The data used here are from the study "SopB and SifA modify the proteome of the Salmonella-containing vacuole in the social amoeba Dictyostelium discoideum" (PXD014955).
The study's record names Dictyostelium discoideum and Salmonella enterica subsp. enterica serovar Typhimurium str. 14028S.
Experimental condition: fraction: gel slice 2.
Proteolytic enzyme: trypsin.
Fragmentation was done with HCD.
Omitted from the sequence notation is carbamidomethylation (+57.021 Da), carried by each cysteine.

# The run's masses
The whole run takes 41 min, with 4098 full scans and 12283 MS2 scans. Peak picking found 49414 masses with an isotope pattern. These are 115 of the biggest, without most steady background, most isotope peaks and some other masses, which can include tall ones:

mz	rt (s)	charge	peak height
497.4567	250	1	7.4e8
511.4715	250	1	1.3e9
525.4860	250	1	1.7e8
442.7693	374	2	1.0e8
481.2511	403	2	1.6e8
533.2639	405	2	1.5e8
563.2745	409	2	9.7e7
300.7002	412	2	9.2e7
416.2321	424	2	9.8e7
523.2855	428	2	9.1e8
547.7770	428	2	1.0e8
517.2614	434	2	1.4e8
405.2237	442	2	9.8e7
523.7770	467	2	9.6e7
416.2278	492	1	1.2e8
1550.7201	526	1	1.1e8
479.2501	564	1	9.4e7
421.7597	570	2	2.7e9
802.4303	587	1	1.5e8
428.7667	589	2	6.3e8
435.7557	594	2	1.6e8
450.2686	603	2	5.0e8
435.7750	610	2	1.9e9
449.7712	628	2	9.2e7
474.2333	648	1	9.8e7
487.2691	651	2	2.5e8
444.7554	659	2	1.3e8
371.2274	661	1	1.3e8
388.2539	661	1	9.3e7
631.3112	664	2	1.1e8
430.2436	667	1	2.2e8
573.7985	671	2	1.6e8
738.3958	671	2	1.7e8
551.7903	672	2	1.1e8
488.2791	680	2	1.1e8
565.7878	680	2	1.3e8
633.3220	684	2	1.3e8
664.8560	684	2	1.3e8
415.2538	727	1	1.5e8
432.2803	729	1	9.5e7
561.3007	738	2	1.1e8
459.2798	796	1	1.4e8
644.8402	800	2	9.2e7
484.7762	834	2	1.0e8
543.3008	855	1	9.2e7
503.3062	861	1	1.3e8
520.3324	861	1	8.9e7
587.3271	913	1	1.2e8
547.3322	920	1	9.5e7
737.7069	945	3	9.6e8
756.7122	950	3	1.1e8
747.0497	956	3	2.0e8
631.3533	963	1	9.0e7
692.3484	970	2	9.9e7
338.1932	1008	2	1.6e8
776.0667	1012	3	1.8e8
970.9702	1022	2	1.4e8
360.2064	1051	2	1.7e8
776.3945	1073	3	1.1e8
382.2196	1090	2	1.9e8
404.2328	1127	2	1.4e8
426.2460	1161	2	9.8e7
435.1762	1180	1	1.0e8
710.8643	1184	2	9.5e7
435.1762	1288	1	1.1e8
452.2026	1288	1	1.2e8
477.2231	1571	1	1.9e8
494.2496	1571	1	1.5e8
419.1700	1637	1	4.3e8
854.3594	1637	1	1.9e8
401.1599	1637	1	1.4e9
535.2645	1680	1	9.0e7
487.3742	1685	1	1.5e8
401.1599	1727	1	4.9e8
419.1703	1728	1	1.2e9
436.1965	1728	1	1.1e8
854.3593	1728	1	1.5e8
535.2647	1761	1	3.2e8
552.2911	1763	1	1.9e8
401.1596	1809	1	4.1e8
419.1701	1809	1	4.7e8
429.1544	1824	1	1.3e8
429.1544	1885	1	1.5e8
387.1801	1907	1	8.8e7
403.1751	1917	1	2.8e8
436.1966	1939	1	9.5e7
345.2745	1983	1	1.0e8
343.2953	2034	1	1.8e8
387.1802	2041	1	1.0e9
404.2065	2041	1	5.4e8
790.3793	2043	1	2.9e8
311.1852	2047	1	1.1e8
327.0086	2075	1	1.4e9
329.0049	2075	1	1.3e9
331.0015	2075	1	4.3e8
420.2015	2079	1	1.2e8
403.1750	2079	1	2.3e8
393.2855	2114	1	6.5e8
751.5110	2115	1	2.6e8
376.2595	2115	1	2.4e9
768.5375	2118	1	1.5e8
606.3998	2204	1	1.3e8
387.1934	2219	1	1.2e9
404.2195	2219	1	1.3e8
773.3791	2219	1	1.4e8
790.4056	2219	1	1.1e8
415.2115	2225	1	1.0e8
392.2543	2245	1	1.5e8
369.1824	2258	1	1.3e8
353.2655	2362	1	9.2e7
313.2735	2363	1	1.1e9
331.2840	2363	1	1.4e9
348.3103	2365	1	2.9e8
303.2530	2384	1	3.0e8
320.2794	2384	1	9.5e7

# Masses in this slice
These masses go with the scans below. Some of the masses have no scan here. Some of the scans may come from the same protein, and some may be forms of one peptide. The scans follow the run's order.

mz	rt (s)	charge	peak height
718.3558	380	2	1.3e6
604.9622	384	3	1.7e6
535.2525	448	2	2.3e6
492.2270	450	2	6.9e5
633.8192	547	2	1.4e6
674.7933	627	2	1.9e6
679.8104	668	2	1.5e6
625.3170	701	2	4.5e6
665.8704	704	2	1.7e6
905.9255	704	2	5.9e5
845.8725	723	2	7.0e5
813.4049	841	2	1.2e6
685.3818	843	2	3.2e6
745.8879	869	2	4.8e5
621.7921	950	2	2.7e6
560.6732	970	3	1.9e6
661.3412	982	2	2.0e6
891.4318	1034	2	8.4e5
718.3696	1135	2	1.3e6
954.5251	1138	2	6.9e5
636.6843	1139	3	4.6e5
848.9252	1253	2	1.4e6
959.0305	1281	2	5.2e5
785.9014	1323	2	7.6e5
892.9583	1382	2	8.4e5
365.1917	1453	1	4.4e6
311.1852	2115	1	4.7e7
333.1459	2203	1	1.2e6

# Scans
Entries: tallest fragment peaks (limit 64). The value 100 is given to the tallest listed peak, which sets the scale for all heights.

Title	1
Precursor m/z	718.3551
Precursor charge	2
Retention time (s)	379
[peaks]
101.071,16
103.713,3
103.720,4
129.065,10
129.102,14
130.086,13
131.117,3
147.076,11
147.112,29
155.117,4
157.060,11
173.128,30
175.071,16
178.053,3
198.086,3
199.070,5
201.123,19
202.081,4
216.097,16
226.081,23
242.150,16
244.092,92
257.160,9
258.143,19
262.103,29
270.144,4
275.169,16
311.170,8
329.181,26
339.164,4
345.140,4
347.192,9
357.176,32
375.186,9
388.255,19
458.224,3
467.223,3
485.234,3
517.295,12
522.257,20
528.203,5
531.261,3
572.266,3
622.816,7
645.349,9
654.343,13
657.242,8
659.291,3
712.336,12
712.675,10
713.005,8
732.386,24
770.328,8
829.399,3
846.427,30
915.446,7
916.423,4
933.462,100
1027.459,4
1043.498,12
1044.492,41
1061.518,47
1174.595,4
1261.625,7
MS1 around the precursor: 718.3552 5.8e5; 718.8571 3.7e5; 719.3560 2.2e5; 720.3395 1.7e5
Putative IDs:
1. SSSLQSNSQELQK, probability 99%
From: Ubiquitin domain-containing protein (DDB_G0269462, Q55DZ2)
What each peak is: y_8 933.46; b_3-H2O 244.09; y_9 1061.52; y_9-NH3 1044.49; b_4-H2O 357.18; int SL-CO 173.13; y_7 846.43; b_3 262.10; y_1 147.11; int SLQ 329.18; y_6 732.39; y_9-H2O++ 522.26; int SL 201.12; y_2-NH3 258.14; y_3 388.26; int LQ 242.15; b_2 175.07; imm. Q 101.07; y_2 275.17; int QS 216.10; y_1-H2O 129.10; y_1-NH3 130.09; y_4 517.30; y_9-H2O 1043.50; b_2-H2O 157.06; a_2 147.08; y_5 645.35; a_4 347.19; y_2-H2O 257.16; b_4 375.19; int SLQ-H2O 311.17; y_8-H2O 915.45; y_11 1261.63; y_8-NH3 916.42; int SQE 345.14; y_10 1174.60; int SN 202.08; b_6-H2O 572.27; y_9++ 531.26; b_5-H2O 485.23; int QS-H2O 198.09; y_7-NH3 829.40; y_8-H2O++ 458.22

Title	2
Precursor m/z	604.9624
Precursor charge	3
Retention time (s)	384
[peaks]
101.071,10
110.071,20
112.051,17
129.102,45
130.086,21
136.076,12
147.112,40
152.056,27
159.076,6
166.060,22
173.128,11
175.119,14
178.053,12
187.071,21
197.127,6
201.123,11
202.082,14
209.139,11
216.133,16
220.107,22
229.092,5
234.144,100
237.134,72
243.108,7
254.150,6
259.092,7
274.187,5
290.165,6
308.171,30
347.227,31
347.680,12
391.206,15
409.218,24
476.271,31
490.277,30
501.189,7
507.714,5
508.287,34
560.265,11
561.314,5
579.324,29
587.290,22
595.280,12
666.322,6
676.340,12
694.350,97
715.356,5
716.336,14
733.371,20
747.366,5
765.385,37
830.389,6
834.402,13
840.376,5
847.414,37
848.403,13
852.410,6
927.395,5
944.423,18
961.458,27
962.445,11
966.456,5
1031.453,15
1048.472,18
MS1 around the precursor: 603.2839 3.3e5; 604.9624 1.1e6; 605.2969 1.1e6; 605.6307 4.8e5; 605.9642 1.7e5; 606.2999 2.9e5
Putative IDs:
1. VHATVADASNNQEEISK, probability 99%
From: Ubiquitin domain-containing protein (DDB_G0269462, Q55DZ2)
What each peak is: y_2 234.14; b_7 694.35; b_2 237.13; y_1-H2O 129.10; y_1 147.11; b_8 765.39; y_7 847.41; b_5 508.29; y_3 347.23; y_4 476.27; b_5-H2O 490.28; b_3 308.17; b_6 579.32; y_8 961.46; b_4 409.22; y_1-NH3 130.09; int AD 187.07; y_6 733.37; imm. H 110.07; y_8-NH3 944.42; y_2-H2O 216.13; b_4-H2O 391.21; y_9-NH3 1031.45; int SN 202.08; y_16-H2O++ 848.40; b_9-H2O 834.40; b_7++ 347.68; b_7-H2O 676.34; a_2 209.14; int TV-CO 173.13; int TV 201.12; y_10++ 560.27; imm. Q 101.07; int NQEE 501.19; int EE 259.09; int NQ 243.11; b_6++ 290.17; y_7-NH3 830.39; int AS 159.08; y_6-H2O 715.36; int NN 229.09; b_10 966.46; b_6-H2O 561.31

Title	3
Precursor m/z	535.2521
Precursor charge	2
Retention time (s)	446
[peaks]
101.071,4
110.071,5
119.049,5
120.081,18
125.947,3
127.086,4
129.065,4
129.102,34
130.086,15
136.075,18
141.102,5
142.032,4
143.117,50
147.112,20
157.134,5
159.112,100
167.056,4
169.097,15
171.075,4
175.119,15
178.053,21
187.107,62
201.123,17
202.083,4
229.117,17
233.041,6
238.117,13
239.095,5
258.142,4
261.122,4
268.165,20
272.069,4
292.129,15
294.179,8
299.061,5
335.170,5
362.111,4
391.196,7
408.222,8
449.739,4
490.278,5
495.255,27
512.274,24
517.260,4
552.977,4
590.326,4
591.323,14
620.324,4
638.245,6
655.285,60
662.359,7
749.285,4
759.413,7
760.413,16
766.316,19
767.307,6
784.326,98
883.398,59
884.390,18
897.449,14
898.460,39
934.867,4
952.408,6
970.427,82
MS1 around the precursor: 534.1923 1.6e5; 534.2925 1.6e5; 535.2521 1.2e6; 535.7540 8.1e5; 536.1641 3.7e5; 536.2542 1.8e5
Putative IDs:
1. VSVECSNFK, probability 99%
From: Ubiquitin domain-containing protein (DDB_G0269462, Q55DZ2)
What each peak is: a_2 159.11; y_6 784.33; y_8 970.43; b_2 187.11; y_5 655.29; y_7 883.40; y_1-H2O 129.10; y_4 495.26; y_1 147.11; b_3-H2O 268.17; y_6-H2O 766.32; imm. F 120.08; int VE 229.12; int VE-CO 201.12; b_2-H2O 169.10; y_1-NH3 130.09; y_2 294.18; y_3 408.22; y_3-NH3 391.20; y_6-NH3 767.31; y_8-H2O 952.41; int SN 202.08; int CSN 362.11

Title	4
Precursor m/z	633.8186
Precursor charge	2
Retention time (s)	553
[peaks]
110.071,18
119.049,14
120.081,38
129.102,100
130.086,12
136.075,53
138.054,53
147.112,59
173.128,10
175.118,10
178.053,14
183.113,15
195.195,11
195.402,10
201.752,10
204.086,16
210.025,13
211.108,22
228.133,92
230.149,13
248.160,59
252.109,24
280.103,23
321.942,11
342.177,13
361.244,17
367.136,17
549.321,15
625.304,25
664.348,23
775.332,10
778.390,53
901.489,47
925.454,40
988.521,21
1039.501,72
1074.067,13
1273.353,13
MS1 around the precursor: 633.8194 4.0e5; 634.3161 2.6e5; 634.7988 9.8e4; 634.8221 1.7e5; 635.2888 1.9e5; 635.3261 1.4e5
Putative IDs:
1. INNFNDSTITK, probability 99%
From: Ubiquitin domain-containing protein (DDB_G0269462, Q55DZ2)
What each peak is: y_1-H2O 129.10; b_2 228.13; y_9 1039.50; y_2 248.16; y_1 147.11; y_7 778.39; y_8 925.45; imm. F 120.08; precursor-NH3++ 625.30; y_6 664.35; b_2-NH3 211.11; y_3 361.24; y_5 549.32; y_2-H2O 230.15; b_3 342.18; y_1-NH3 130.09

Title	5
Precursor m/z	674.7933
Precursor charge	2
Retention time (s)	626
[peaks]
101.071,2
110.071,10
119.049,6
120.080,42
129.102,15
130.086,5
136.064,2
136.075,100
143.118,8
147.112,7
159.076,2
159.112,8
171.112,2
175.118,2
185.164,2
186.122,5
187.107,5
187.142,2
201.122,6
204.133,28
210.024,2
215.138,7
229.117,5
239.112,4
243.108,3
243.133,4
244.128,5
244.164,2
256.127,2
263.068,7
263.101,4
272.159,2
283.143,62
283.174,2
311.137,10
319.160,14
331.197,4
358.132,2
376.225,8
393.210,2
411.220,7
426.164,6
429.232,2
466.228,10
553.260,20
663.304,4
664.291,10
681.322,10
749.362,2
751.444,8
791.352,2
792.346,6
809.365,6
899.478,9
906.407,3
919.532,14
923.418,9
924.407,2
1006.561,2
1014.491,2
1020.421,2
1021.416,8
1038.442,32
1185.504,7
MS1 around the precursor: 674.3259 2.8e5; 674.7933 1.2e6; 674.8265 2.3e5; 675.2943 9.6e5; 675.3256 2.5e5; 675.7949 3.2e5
Putative IDs:
1. YFDNQQSFDGK, probability 99%
From: Ubiquitin domain-containing protein (DDB_G0269462, Q55DZ2)
What each peak is: imm. Y 136.08; a_2 283.14; imm. F 120.08; y_9 1038.44; y_2 204.13; y_5 553.26; y_1-H2O 129.10; y_3 319.16; b_2 311.14; y_4 466.23; y_6-NH3 664.29; y_6 681.32; y_8 923.42; y_9-NH3 1021.42; y_1 147.11; y_10 1185.50; y_7-NH3 792.35; y_7 809.37; b_3 426.16; y_2-NH3 187.11; y_2-H2O 186.12; y_1-NH3 130.09; y_6-H2O 663.30; int FD 263.10; int NQ 243.11; imm. Q 101.07; int DNQ 358.13
Likely co-fragmented peptide: LASASPAPPAPITR (2+, m/z 674.88): y_1 175.12; b_3 272.16; y_7 751.44; y_9 919.53; y_10 1006.56

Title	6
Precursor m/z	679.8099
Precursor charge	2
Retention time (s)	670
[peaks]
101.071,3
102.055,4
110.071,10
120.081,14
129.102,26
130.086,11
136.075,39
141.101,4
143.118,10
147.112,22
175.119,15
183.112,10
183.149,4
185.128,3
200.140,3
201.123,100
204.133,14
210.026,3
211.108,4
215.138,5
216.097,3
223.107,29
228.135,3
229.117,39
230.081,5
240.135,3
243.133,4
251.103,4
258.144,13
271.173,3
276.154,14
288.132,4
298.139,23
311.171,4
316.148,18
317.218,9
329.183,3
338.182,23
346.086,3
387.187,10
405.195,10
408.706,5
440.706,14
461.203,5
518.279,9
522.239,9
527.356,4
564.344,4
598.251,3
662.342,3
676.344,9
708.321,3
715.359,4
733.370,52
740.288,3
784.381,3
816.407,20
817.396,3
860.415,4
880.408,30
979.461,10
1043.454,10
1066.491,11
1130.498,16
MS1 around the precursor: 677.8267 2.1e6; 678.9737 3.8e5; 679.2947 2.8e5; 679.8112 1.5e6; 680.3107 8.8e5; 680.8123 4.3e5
Putative IDs:
1. DLSYM[Oxidation]GGTIEEK, probability 99%
From: Ubiquitin domain-containing protein (DDB_G0269462, Q55DZ2)
What each peak is: a_2 201.12; y_7 733.37; b_2 229.12; imm. Y 136.08; y_8 880.41; int SY-CO 223.11; y_1-H2O 129.10; b_3-H2O 298.14; y_1 147.11; y_8-CH4SO 816.41; b_3 316.15; y_10 1130.50; y_2 276.15; y_8++ 440.71; y_2-H2O 258.14; y_1-NH3 130.09; y_3 405.20; y_9 1043.45; y_3-H2O 387.19; y_6 676.34; y_4 518.28; y_9++ 522.24; b_4-H2O 461.20; int TI 215.14; y_8-CH4SO++ 408.71; int IE 243.13; imm. E 102.06; y_7-H2O 715.36; int SY 251.10; b_2-H2O 211.11; int GGT 216.10; int GGTI 329.18; b_7 740.29

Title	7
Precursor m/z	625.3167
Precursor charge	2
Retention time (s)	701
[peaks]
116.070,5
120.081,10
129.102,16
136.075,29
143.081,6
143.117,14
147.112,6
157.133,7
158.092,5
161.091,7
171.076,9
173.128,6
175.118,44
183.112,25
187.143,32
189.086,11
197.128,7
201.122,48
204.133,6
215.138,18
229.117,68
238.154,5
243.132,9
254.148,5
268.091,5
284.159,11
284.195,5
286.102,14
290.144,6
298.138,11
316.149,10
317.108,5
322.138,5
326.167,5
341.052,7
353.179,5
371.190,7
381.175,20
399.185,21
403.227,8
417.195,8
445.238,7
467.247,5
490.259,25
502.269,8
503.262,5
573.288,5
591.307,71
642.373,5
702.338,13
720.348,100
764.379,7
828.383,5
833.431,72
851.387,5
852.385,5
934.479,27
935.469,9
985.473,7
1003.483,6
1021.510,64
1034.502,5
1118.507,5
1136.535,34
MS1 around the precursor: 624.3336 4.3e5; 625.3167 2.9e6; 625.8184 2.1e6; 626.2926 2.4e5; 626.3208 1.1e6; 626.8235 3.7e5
Putative IDs:
1. LDSTLETSLDR, probability 99%
From: Ubiquitin domain-containing protein (DDB_G0269462, Q55DZ2)
What each peak is: y_6 720.35; y_7 833.43; y_5 591.31; b_2 229.12; y_9 1021.51; a_2 201.12; y_1 175.12; y_10 1136.54; int TL-CO 187.14; y_8 934.48; y_4 490.26; b_4-H2O 399.19; int TL 215.14; y_6-H2O 702.34; b_3-H2O 298.14; int ST 189.09; b_3 316.15; int ST-H2O 171.08; int LE 243.13; b_4 417.20; y_3 403.23; int TL-H2O 197.13; int ST-CO 161.09; y_2 290.14; y_1-NH3 158.09

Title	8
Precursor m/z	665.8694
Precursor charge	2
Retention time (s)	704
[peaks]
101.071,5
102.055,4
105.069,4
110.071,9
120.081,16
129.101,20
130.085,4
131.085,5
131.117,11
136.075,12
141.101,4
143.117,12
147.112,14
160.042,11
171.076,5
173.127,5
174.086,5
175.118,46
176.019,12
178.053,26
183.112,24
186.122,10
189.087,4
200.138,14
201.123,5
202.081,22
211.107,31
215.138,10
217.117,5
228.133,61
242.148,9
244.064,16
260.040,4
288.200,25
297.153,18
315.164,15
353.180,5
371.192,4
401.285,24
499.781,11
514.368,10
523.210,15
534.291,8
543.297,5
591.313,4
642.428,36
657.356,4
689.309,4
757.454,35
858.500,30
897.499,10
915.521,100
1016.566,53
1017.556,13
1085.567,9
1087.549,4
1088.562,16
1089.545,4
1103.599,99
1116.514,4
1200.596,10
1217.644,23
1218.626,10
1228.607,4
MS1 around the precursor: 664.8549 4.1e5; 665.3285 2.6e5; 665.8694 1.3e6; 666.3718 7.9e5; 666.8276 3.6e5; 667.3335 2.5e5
Putative IDs:
1. INSTGTDQLIIR, probability 99%
From: Ubiquitin domain-containing protein (DDB_G0269462, Q55DZ2)
What each peak is: y_8 915.52; y_10 1103.60; b_2 228.13; y_9 1016.57; y_1 175.12; y_5 642.43; y_6 757.45; b_2-NH3 211.11; y_7 858.50; y_2 288.20; y_3 401.29; y_11 1217.64; int NS 202.08; b_3-H2O 297.15; b_3 315.16; a_2 200.14; y_9-H2O++ 499.78; y_4 514.37; int QL 242.15; y_10-H2O++ 543.30; int ST-H2O 171.08; imm. Q 101.07; int NS-CO 174.09; int ST 189.09; b_7 689.31; precursor-NH3++ 657.36

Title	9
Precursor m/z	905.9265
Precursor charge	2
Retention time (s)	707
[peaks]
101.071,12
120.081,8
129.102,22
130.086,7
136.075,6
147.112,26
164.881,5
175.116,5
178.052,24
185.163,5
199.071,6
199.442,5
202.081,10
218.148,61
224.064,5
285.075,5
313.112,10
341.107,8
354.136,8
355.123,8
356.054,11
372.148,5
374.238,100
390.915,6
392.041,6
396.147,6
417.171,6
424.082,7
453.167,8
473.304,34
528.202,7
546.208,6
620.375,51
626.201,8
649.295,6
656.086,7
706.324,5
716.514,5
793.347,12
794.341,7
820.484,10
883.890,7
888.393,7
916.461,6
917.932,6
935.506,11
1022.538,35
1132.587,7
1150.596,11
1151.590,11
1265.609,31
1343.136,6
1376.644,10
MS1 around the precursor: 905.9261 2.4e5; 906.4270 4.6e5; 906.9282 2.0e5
Putative IDs:
1. ESSNQDQSDTVFVGVAK, probability 99%
From: Ubiquitin domain-containing protein (DDB_G0269462, Q55DZ2)
What each peak is: y_4 374.24; y_2 218.15; y_6 620.38; y_10 1022.54; y_5 473.30; y_12 1265.61; y_1 147.11; y_1-H2O 129.10; imm. Q 101.07; y_9 935.51; y_11 M+1 1151.59; y_11 1150.60; y_13-NH3 1376.64; y_8 820.48; int SN 202.08; imm. F 120.08; y_11-H2O 1132.59; b_5-H2O 528.20; y_1-NH3 130.09; int SSNQ 417.17; b_5 546.21; b_2-H2O 199.07; int QDQ 372.15

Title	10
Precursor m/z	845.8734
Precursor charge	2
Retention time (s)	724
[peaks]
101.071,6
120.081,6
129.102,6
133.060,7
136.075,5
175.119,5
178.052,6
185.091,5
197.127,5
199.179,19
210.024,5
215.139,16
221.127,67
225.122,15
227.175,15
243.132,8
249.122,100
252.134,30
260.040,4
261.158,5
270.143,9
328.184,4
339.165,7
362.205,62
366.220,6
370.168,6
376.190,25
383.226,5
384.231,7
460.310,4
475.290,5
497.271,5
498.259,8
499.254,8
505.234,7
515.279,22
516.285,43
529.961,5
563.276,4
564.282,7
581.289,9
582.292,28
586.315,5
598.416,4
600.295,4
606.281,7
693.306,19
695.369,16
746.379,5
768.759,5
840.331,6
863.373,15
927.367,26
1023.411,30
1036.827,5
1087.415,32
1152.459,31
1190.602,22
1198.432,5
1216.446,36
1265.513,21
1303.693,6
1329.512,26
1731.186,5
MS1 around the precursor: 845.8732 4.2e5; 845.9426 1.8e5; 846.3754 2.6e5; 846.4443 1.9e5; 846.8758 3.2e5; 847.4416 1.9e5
Putative IDs:
1. TFLLECSM[Oxidation]STESNR, probability 99%
From: Ubiquitin domain-containing protein (DDB_G0269462, Q55DZ2)
What each peak is: b_2 249.12; a_2 221.13; b_3 362.21; y_10 1216.45; y_9 1087.42; y_10-CH4SO 1152.46; y_9-CH4SO 1023.41; y_11 1329.51; y_8 927.37; y_3 376.19; int LL-CO 199.18; y_6 693.31; int LE-CO 215.14; int LL 227.18; int LE-H2O 225.12; int LE 243.13; y_4 505.23; y_5 606.28; imm. F 120.08; y_7 840.33; b_4 475.29; int FL 261.16; y_1 175.12; y_10-H2O 1198.43; b_5-H2O 586.32

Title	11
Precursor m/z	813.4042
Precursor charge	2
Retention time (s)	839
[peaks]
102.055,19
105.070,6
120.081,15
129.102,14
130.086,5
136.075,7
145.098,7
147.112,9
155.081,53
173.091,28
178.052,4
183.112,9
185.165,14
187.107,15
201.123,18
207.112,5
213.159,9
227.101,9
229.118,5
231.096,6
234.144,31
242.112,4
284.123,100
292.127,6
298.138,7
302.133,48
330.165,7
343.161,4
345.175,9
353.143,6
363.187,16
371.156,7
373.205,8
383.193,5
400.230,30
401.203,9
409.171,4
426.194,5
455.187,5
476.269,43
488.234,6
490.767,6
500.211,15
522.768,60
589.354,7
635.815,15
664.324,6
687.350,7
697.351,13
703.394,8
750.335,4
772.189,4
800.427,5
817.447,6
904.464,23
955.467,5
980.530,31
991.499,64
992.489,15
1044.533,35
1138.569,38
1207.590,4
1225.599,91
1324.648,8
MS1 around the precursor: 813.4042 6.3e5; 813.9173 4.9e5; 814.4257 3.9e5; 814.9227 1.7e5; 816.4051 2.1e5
Putative IDs:
1. ATEVSFSSNNILESK, probability 99%
From: Ubiquitin domain-containing protein (DDB_G0269462, Q55DZ2)
What each peak is: b_3-H2O 284.12; y_11 1225.60; y_9 991.50; b_2-H2O 155.08; b_3 302.13; y_4 476.27; y_10 1138.57; y_2 234.14; b_2 173.09; y_8 904.46; imm. E 102.06; int EV-CO 201.12; y_3 363.19; imm. F 120.08; int VS 187.11; y_1-H2O 129.10; y_1 147.11; b_4 401.20; y_3-H2O 345.18; y_6 703.39; a_4 373.21; a_2 145.10; int TEV 330.17; y_5 589.35; y_7 817.45; int TE 231.10; b_5 488.23; int EV 229.12; b_4-H2O 383.19; y_1-NH3 130.09; int SFSS 409.17; y_11-H2O 1207.59

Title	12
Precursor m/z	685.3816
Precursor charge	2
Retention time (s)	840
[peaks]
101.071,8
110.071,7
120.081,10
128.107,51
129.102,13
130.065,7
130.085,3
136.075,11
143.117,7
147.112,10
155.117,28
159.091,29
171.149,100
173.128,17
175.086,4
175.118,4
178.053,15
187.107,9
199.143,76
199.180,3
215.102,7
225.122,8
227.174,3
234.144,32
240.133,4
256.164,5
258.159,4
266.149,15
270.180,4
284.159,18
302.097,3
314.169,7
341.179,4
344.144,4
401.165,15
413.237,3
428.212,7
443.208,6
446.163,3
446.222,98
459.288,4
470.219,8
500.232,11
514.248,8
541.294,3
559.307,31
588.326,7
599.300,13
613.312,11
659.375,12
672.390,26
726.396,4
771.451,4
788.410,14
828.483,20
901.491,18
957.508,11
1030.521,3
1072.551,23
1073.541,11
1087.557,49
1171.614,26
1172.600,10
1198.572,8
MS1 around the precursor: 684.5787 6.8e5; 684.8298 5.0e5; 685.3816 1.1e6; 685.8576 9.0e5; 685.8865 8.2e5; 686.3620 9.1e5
Putative IDs:
1. VVVDEGVILPDSK, probability 99%
From: Ubiquitin domain-containing protein (DDB_G0269462, Q55DZ2)
What each peak is: a_2 171.15; y_4 446.22; b_2 199.14; y_2 234.14; y_5 559.31; y_11 1171.61; y_6 672.39; y_10 1072.55; y_8 828.48; int VDEG 401.17; y_1-H2O 129.10; b_6 599.30; y_1 147.11; int VD-CO 187.11; int VVD 314.17; y_4-H2O 428.21; int VD 215.10; int VVDE 443.21; int VDE 344.14; int GVI 270.18; y_7 771.45; b_4 413.24; int IL 227.17; int DEG 302.10; y_1-NH3 130.09; y_5-H2O 541.29; int IL-CO 199.18

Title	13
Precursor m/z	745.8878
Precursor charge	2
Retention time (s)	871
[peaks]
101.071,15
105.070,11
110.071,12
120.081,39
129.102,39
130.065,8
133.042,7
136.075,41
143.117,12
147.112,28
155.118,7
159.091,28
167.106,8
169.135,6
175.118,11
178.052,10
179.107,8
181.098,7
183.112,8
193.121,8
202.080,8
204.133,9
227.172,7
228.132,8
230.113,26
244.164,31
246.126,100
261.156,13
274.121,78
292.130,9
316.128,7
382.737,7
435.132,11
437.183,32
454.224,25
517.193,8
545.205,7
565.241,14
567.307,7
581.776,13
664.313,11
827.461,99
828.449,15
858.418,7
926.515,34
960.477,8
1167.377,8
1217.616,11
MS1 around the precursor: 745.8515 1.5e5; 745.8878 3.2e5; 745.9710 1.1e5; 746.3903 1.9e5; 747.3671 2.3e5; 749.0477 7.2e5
Putative IDs:
1. CLYQVPINEINK, probability 99%
From: Ubiquitin domain-containing protein (DDB_G0269462, Q55DZ2)
What each peak is: a_2 246.13; y_7 827.46; b_2 274.12; imm. Y 136.08; y_1-H2O 129.10; y_8 926.52; b_3 437.18; y_1 147.11; imm. Q 101.07; b_4 565.24; y_2 261.16; b_5 664.31; int YQ 292.13; int QV 228.13; a_1 133.04; int PINEI 567.31

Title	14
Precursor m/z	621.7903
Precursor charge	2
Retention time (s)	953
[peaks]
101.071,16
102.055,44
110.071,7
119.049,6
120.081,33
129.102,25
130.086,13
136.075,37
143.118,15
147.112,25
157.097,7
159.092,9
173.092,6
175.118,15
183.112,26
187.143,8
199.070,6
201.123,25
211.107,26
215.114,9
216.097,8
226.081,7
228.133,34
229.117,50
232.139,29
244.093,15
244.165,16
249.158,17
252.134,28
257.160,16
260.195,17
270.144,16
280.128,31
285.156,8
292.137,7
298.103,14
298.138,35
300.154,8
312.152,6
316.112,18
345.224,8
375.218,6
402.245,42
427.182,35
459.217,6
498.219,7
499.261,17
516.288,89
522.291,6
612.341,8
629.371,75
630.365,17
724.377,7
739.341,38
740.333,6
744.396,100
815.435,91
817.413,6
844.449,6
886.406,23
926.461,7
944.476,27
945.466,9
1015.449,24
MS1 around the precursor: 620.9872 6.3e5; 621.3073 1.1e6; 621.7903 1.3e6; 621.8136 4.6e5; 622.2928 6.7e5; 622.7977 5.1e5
Putative IDs:
1. LNEFGCFDLK, probability 90%
From: Ubiquitin domain-containing protein (DDB_G0269462, Q55DZ2)
What each peak is: imm. E 102.06; y_6 739.34; b_2 228.13; imm. F 120.08; b_2-NH3 211.11; y_1-H2O 129.10; y_1 147.11; y_8 1015.45; y_7 886.41; y_2 260.20; y_1-NH3 130.09; y_4 522.29; y_3 375.22

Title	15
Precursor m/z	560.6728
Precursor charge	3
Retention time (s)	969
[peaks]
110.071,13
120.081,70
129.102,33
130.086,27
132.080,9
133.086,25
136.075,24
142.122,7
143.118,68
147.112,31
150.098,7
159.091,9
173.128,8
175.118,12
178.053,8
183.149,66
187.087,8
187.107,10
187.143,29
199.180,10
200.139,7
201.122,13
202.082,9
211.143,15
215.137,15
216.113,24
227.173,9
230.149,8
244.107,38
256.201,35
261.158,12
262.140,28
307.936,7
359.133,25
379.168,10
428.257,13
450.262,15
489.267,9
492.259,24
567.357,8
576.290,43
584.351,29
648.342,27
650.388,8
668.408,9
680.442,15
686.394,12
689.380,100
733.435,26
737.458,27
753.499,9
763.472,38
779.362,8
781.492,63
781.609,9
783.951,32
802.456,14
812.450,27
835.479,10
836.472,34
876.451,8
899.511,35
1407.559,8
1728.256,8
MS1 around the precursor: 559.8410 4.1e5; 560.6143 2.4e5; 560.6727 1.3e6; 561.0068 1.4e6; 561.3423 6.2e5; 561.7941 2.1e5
Putative IDs:
1. ITVRPLTPILSNLDK, probability 99%
From: Ubiquitin domain-containing protein (DDB_G0269462, Q55DZ2)
What each peak is: y_6 689.38; b_7 781.49; y_5 576.29; b_7-H2O 763.47; y_8 899.51; y_1-H2O 129.10; y_14++ 783.95; y_1 147.11; a_2 187.14; y_2 262.14; y_1-NH3 130.09; y_13++ 733.44; y_8++ 450.26; b_6 680.44; b_2 215.14; y_7 802.46; y_4 489.27; b_5 567.36

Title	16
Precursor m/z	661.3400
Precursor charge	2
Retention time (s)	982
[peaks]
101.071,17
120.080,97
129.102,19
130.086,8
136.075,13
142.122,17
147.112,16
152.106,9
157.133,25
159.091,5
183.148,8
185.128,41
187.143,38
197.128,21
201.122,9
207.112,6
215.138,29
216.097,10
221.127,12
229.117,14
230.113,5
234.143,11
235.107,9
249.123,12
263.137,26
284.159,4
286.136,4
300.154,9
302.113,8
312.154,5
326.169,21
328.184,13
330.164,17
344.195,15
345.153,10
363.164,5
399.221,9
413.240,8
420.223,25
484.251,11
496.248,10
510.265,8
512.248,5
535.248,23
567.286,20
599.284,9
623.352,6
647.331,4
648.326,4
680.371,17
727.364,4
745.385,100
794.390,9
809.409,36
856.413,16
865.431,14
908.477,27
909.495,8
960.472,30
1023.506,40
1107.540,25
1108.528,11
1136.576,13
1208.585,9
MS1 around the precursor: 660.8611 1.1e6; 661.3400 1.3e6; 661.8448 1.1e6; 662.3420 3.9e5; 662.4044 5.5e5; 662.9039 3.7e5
Putative IDs:
1. LTFSQPIDWSK, probability 99%
From: Ubiquitin domain-containing protein (DDB_G0269462, Q55DZ2)
What each peak is: y_6 745.39; imm. F 120.08; a_2 187.14; y_8 960.47; b_2 215.14; y_3 420.22; y_9 1107.54; y_4 535.25; b_2-H2O 197.13; int PID 326.17; y_1-H2O 129.10; imm. Q 101.07; y_7-NH3 856.41; y_1 147.11; b_3-H2O 344.20; int ID 229.12; int TF 249.12; int TF-CO 221.13; y_2 234.14; int SQ 216.10; int FSQ-H2O 345.15; int ID-CO 201.12; int FS 235.11; y_10 1208.59; y_1-NH3 130.09; int DW 302.11; int FS-CO 207.11; int PIDW 512.25; int FSQ 363.16; imm. W 159.09; y_5 648.33

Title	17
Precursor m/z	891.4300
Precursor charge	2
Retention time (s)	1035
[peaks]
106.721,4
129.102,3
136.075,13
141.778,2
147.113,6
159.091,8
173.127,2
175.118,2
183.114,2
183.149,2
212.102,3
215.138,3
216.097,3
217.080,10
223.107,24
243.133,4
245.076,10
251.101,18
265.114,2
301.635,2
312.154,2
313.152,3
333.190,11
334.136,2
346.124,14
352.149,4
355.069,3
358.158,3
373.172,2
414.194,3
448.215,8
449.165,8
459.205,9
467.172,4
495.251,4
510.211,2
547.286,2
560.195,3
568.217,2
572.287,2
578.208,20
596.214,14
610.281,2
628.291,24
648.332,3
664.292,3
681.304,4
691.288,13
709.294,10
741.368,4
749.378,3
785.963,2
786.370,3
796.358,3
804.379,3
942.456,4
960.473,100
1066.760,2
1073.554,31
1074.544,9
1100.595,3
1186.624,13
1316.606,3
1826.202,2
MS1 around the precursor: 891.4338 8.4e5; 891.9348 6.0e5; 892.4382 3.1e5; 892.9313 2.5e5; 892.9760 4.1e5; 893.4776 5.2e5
Putative IDs:
1. SYTDEIIPNTTVDWK, probability 99%
From: Ubiquitin domain-containing protein (DDB_G0269462, Q55DZ2)
What each peak is: y_8 960.47; y_9 1073.55; int PNTTVD 628.29; a_2 223.11; b_5-H2O 578.21; b_2 251.10; int TDE 346.12; b_5 596.21; imm. Y 136.08; b_6-H2O 691.29; y_10 1186.62; y_2 333.19; int TD 217.08; b_6 709.29; int DE 245.08; int TDEI 459.21; b_4-H2O 449.17; imm. W 159.09; y_3 448.22; y_1 147.11; int EI 243.13; b_3 352.15; y_8-H2O 942.46; b_4 467.17; a_6 681.30; y_1-H2O 129.10; int PN 212.10; int EI-CO 215.14; b_7-H2O 804.38; int PNTT 414.19; int DEI 358.16; int NT 216.10; y_6 749.38; y_5 648.33; int YT 265.11; a_5 568.22; y_4 547.29; b_3-H2O 334.14

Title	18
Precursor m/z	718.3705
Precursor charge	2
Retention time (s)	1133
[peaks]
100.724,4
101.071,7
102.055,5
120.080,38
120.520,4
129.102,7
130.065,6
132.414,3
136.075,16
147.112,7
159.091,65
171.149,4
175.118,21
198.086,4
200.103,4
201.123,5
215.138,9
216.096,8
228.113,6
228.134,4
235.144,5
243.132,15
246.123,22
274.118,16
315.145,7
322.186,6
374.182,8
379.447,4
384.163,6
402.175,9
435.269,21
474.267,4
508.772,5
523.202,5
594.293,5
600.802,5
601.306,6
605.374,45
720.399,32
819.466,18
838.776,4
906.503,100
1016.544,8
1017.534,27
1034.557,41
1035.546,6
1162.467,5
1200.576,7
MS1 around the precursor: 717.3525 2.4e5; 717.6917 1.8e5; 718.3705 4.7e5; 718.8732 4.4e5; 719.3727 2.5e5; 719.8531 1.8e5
Putative IDs:
1. GASWQSVDGILFR, probability 99%
From: Ubiquitin domain-containing protein (DDB_G0269462, Q55DZ2)
What each peak is: y_8 906.50; imm. W 159.09; y_5 605.37; y_9 1034.56; imm. F 120.08; y_6 720.40; y_9-NH3 1017.53; int SW-CO 246.12; y_3 435.27; y_1 175.12; y_7 819.47; int SW 274.12; b_4 402.18; y_9-H2O 1016.54; b_3 216.10; a_4 374.18; int WQ 315.15; a_2 101.07; y_2 322.19; b_4-H2O 384.16; y_9-H2O++ 508.77; b_3-H2O 198.09

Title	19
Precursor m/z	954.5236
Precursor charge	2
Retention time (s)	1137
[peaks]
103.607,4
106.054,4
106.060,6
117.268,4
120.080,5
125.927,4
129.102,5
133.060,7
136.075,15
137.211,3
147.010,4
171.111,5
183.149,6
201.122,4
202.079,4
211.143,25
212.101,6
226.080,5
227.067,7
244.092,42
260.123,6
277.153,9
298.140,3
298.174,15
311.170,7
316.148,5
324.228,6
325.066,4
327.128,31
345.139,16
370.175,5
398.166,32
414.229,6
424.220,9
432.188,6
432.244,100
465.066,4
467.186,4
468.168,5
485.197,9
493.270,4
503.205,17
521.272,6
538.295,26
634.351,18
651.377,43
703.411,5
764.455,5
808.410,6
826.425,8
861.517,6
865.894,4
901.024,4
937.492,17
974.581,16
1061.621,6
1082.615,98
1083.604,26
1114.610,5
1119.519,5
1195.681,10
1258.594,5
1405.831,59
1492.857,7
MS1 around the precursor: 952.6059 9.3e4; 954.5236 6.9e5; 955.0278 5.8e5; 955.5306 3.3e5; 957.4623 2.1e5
Putative IDs:
1. DQTASPIIPNVNLIPSTK, probability 90%
From: Ubiquitin domain-containing protein (DDB_G0269462, Q55DZ2)
What each peak is: y_4 432.24; y_10 1082.62; y_13 1405.83; int PNVNLI 651.38; b_2 244.09; b_4-H2O 398.17; b_3-H2O 327.13; int PNVNL 538.30; int PI 211.14; b_5 503.21; b_3 345.14; int SPI 298.17; y_11 1195.68; b_5-H2O 485.20; b_8 826.43; b_2-NH3 227.07; int PNV 311.17; y_14 1492.86; int PI-CO 183.15; y_4-H2O 414.23; int TAS 260.12; int PII 324.23; int PN 212.10; b_8-H2O 808.41; b_2-H2O 226.08; y_13++ 703.41; y_1-H2O 129.10

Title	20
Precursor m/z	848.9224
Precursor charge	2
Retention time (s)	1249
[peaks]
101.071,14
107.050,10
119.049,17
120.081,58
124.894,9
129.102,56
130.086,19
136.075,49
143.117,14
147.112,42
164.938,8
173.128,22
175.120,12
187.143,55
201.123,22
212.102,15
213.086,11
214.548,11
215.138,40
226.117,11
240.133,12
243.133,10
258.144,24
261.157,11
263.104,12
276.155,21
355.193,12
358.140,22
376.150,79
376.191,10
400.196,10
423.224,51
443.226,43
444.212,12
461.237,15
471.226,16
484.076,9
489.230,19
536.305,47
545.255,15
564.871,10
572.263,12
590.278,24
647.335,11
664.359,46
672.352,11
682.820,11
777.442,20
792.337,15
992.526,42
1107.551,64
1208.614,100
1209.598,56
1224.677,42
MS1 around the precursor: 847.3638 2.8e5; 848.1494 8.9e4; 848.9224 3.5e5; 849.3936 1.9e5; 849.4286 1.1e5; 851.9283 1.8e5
Putative IDs:
1. [Gln->pyro-Glu]-QYTITDSQIQLFEK, probability 99%
From: Ubiquitin domain-containing protein (DDB_G0269462, Q55DZ2)
What each peak is: y_10 1208.61; b_3 376.15; y_9 1107.55; imm. F 120.08; y_1-H2O 129.10; int TI-CO 187.14; y_3 423.22; imm. Y 136.08; y_4 536.31; y_5 664.36; y_1 147.11; y_8 992.53; int TI 215.14; b_5 590.28; y_2-H2O 258.14; b_3-H2O 358.14; y_2 276.16; y_6 777.44; y_1-NH3 130.09; b_4 489.23; b_4-H2O 471.23; a_4 461.24; b_7 792.34; imm. Q 101.07; b_5-H2O 572.26; y_5-NH3 647.34; int LF 261.16

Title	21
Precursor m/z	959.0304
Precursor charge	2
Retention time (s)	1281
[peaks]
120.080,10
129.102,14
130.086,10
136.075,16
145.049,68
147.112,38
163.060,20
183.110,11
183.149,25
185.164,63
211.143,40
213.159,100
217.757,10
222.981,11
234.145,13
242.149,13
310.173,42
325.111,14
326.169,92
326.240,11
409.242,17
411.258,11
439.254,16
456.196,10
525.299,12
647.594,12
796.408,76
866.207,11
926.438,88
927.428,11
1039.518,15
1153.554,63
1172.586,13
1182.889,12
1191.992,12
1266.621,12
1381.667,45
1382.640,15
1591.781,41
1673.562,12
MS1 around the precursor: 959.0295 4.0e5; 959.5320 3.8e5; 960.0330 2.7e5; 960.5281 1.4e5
Putative IDs:
1. LVLPLDINLGNCSVVYK, probability 99%
From: Ubiquitin domain-containing protein (DDB_G0269462, Q55DZ2)
What each peak is: b_2 213.16; int PLD 326.17; y_8 926.44; y_14++ 796.41; a_2 185.16; y_10 1153.55; y_12 1381.67; y_2 310.17; int LP 211.14; y_1 147.11; int LP-CO 183.15; y_3 409.24; int LPLD 439.25; imm. Y 136.08; y_9 1039.52; y_1-H2O 129.10; b_3 326.24; y_1-NH3 130.09

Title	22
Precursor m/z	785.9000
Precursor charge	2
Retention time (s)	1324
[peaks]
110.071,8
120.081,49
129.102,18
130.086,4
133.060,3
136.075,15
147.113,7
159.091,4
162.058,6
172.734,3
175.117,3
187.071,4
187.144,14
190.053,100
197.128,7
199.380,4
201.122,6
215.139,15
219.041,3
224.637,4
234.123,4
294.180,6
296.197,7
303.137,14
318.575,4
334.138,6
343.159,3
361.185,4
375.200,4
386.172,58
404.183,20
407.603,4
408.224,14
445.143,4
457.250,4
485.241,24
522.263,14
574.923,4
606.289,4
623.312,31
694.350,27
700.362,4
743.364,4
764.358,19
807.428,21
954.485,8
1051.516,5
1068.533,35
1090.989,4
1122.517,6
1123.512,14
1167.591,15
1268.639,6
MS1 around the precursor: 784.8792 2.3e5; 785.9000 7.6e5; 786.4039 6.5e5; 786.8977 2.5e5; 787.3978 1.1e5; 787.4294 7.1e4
Putative IDs:
1. [Acetyl]-M[Oxidation]LTVNFLATNNFK, probability 99%
From: Ubiquitin domain-containing protein (DDB_G0269462, Q55DZ2)
What each peak is: b_1 190.05; b_3-H2O 386.17; imm. F 120.08; y_9 1068.53; y_5 623.31; y_6 694.35; b_4-H2O 485.24; y_7 807.43; b_3 404.18; b_6 764.36; y_1-H2O 129.10; int LT 215.14; y_10 1167.59; int LT-CO 187.14; y_4 522.26; y_3 408.22; b_2 303.14; y_8 954.49; y_1 147.11; int LT-H2O 197.13; y_11 1268.64; int TV 201.12; a_1 162.06; y_2 294.18; y_9-NH3 1051.52; y_1-NH3 130.09; y_5-NH3 606.29; b_6-CH4SO 700.36; int NFL 375.20; int VNF 361.19

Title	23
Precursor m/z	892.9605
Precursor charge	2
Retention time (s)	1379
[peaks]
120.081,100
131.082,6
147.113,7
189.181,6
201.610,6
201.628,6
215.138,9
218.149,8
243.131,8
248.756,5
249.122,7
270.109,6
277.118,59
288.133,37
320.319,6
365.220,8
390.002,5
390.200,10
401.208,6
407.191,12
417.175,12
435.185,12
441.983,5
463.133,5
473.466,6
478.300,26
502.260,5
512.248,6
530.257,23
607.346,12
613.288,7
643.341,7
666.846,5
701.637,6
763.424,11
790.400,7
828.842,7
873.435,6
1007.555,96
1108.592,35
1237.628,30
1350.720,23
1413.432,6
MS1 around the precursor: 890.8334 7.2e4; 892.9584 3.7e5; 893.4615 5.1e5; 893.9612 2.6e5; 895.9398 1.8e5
Putative IDs:
1. GTFELETPFGVELFAK, probability 99%
From: Ubiquitin domain-containing protein (DDB_G0269462, Q55DZ2)
What each peak is: imm. F 120.08; y_9 1007.56; int FE 277.12; b_3-H2O 288.13; y_10 1108.59; y_11 1237.63; y_4 478.30; y_12 1350.72; b_5-H2O 530.26; b_4 435.19; b_4-H2O 417.18; a_4 407.19; y_5 607.35; y_7 763.42; int FEL 390.20; int EL-CO 215.14; y_2 218.15; y_3 365.22; int EL 243.13; int PFGVEL 643.34; int TF 249.12; y_1 147.11; a_2 131.08; y_12-H2O++ 666.85

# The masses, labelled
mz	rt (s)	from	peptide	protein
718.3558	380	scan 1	SSSLQSNSQELQK	Ubiquitin domain-containing protein (Q55DZ2)
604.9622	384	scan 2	VHATVADASNNQEEISK	Ubiquitin domain-containing protein (Q55DZ2)
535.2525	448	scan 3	VSVECSNFK	Ubiquitin domain-containing protein (Q55DZ2)
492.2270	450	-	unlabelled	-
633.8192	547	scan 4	INNFNDSTITK	Ubiquitin domain-containing protein (Q55DZ2)
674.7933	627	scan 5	YFDNQQSFDGK	Ubiquitin domain-containing protein (Q55DZ2)
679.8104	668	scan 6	DLSYM[Oxidation]GGTIEEK	Ubiquitin domain-containing protein (Q55DZ2)
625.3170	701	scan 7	LDSTLETSLDR	Ubiquitin domain-containing protein (Q55DZ2)
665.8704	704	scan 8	INSTGTDQLIIR	Ubiquitin domain-containing protein (Q55DZ2)
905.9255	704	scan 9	ESSNQDQSDTVFVGVAK	Ubiquitin domain-containing protein (Q55DZ2)
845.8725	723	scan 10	TFLLECSM[Oxidation]STESNR	Ubiquitin domain-containing protein (Q55DZ2)
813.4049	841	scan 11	ATEVSFSSNNILESK	Ubiquitin domain-containing protein (Q55DZ2)
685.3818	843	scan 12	VVVDEGVILPDSK	Ubiquitin domain-containing protein (Q55DZ2)
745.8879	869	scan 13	CLYQVPINEINK	Ubiquitin domain-containing protein (Q55DZ2)
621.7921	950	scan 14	LNEFGCFDLK	Ubiquitin domain-containing protein (Q55DZ2)
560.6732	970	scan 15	ITVRPLTPILSNLDK	Ubiquitin domain-containing protein (Q55DZ2)
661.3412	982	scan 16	LTFSQPIDWSK	Ubiquitin domain-containing protein (Q55DZ2)
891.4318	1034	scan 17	SYTDEIIPNTTVDWK	Ubiquitin domain-containing protein (Q55DZ2)
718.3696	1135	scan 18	GASWQSVDGILFR	Ubiquitin domain-containing protein (Q55DZ2)
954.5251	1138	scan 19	DQTASPIIPNVNLIPSTK	Ubiquitin domain-containing protein (Q55DZ2)
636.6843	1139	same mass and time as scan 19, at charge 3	DQTASPIIPNVNLIPSTK	Ubiquitin domain-containing protein (Q55DZ2)
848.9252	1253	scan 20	[Gln->pyro-Glu]-QYTITDSQIQLFEK	Ubiquitin domain-containing protein (Q55DZ2)
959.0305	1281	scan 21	LVLPLDINLGNCSVVYK	Ubiquitin domain-containing protein (Q55DZ2)
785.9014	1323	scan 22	[Acetyl]-M[Oxidation]LTVNFLATNNFK	Ubiquitin domain-containing protein (Q55DZ2)
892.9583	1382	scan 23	GTFELETPFGVELFAK	Ubiquitin domain-containing protein (Q55DZ2)
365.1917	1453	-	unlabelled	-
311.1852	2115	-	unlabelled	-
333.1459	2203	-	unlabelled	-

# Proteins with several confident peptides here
- Scans 1, 2, 3, 4, 5, 6, 7, 8, 9, 10, 11, 12, 13, 14, 15, 16, 17, 18, 19, 20, 21, 22 and 23: 23 peptides of Ubiquitin domain-containing protein (DDB_G0269462, Q55DZ2). These scans cover residues 1-13, 158-174, 176-187, 201-213, 226-254, 262-272, 375-387, 422-430, 467-477, 594-608, 705-716, 854-867, 886-897, 927-939, 975-1001, 1021-1080, 1127-1143 and 1182-1192 of its 2337 residues.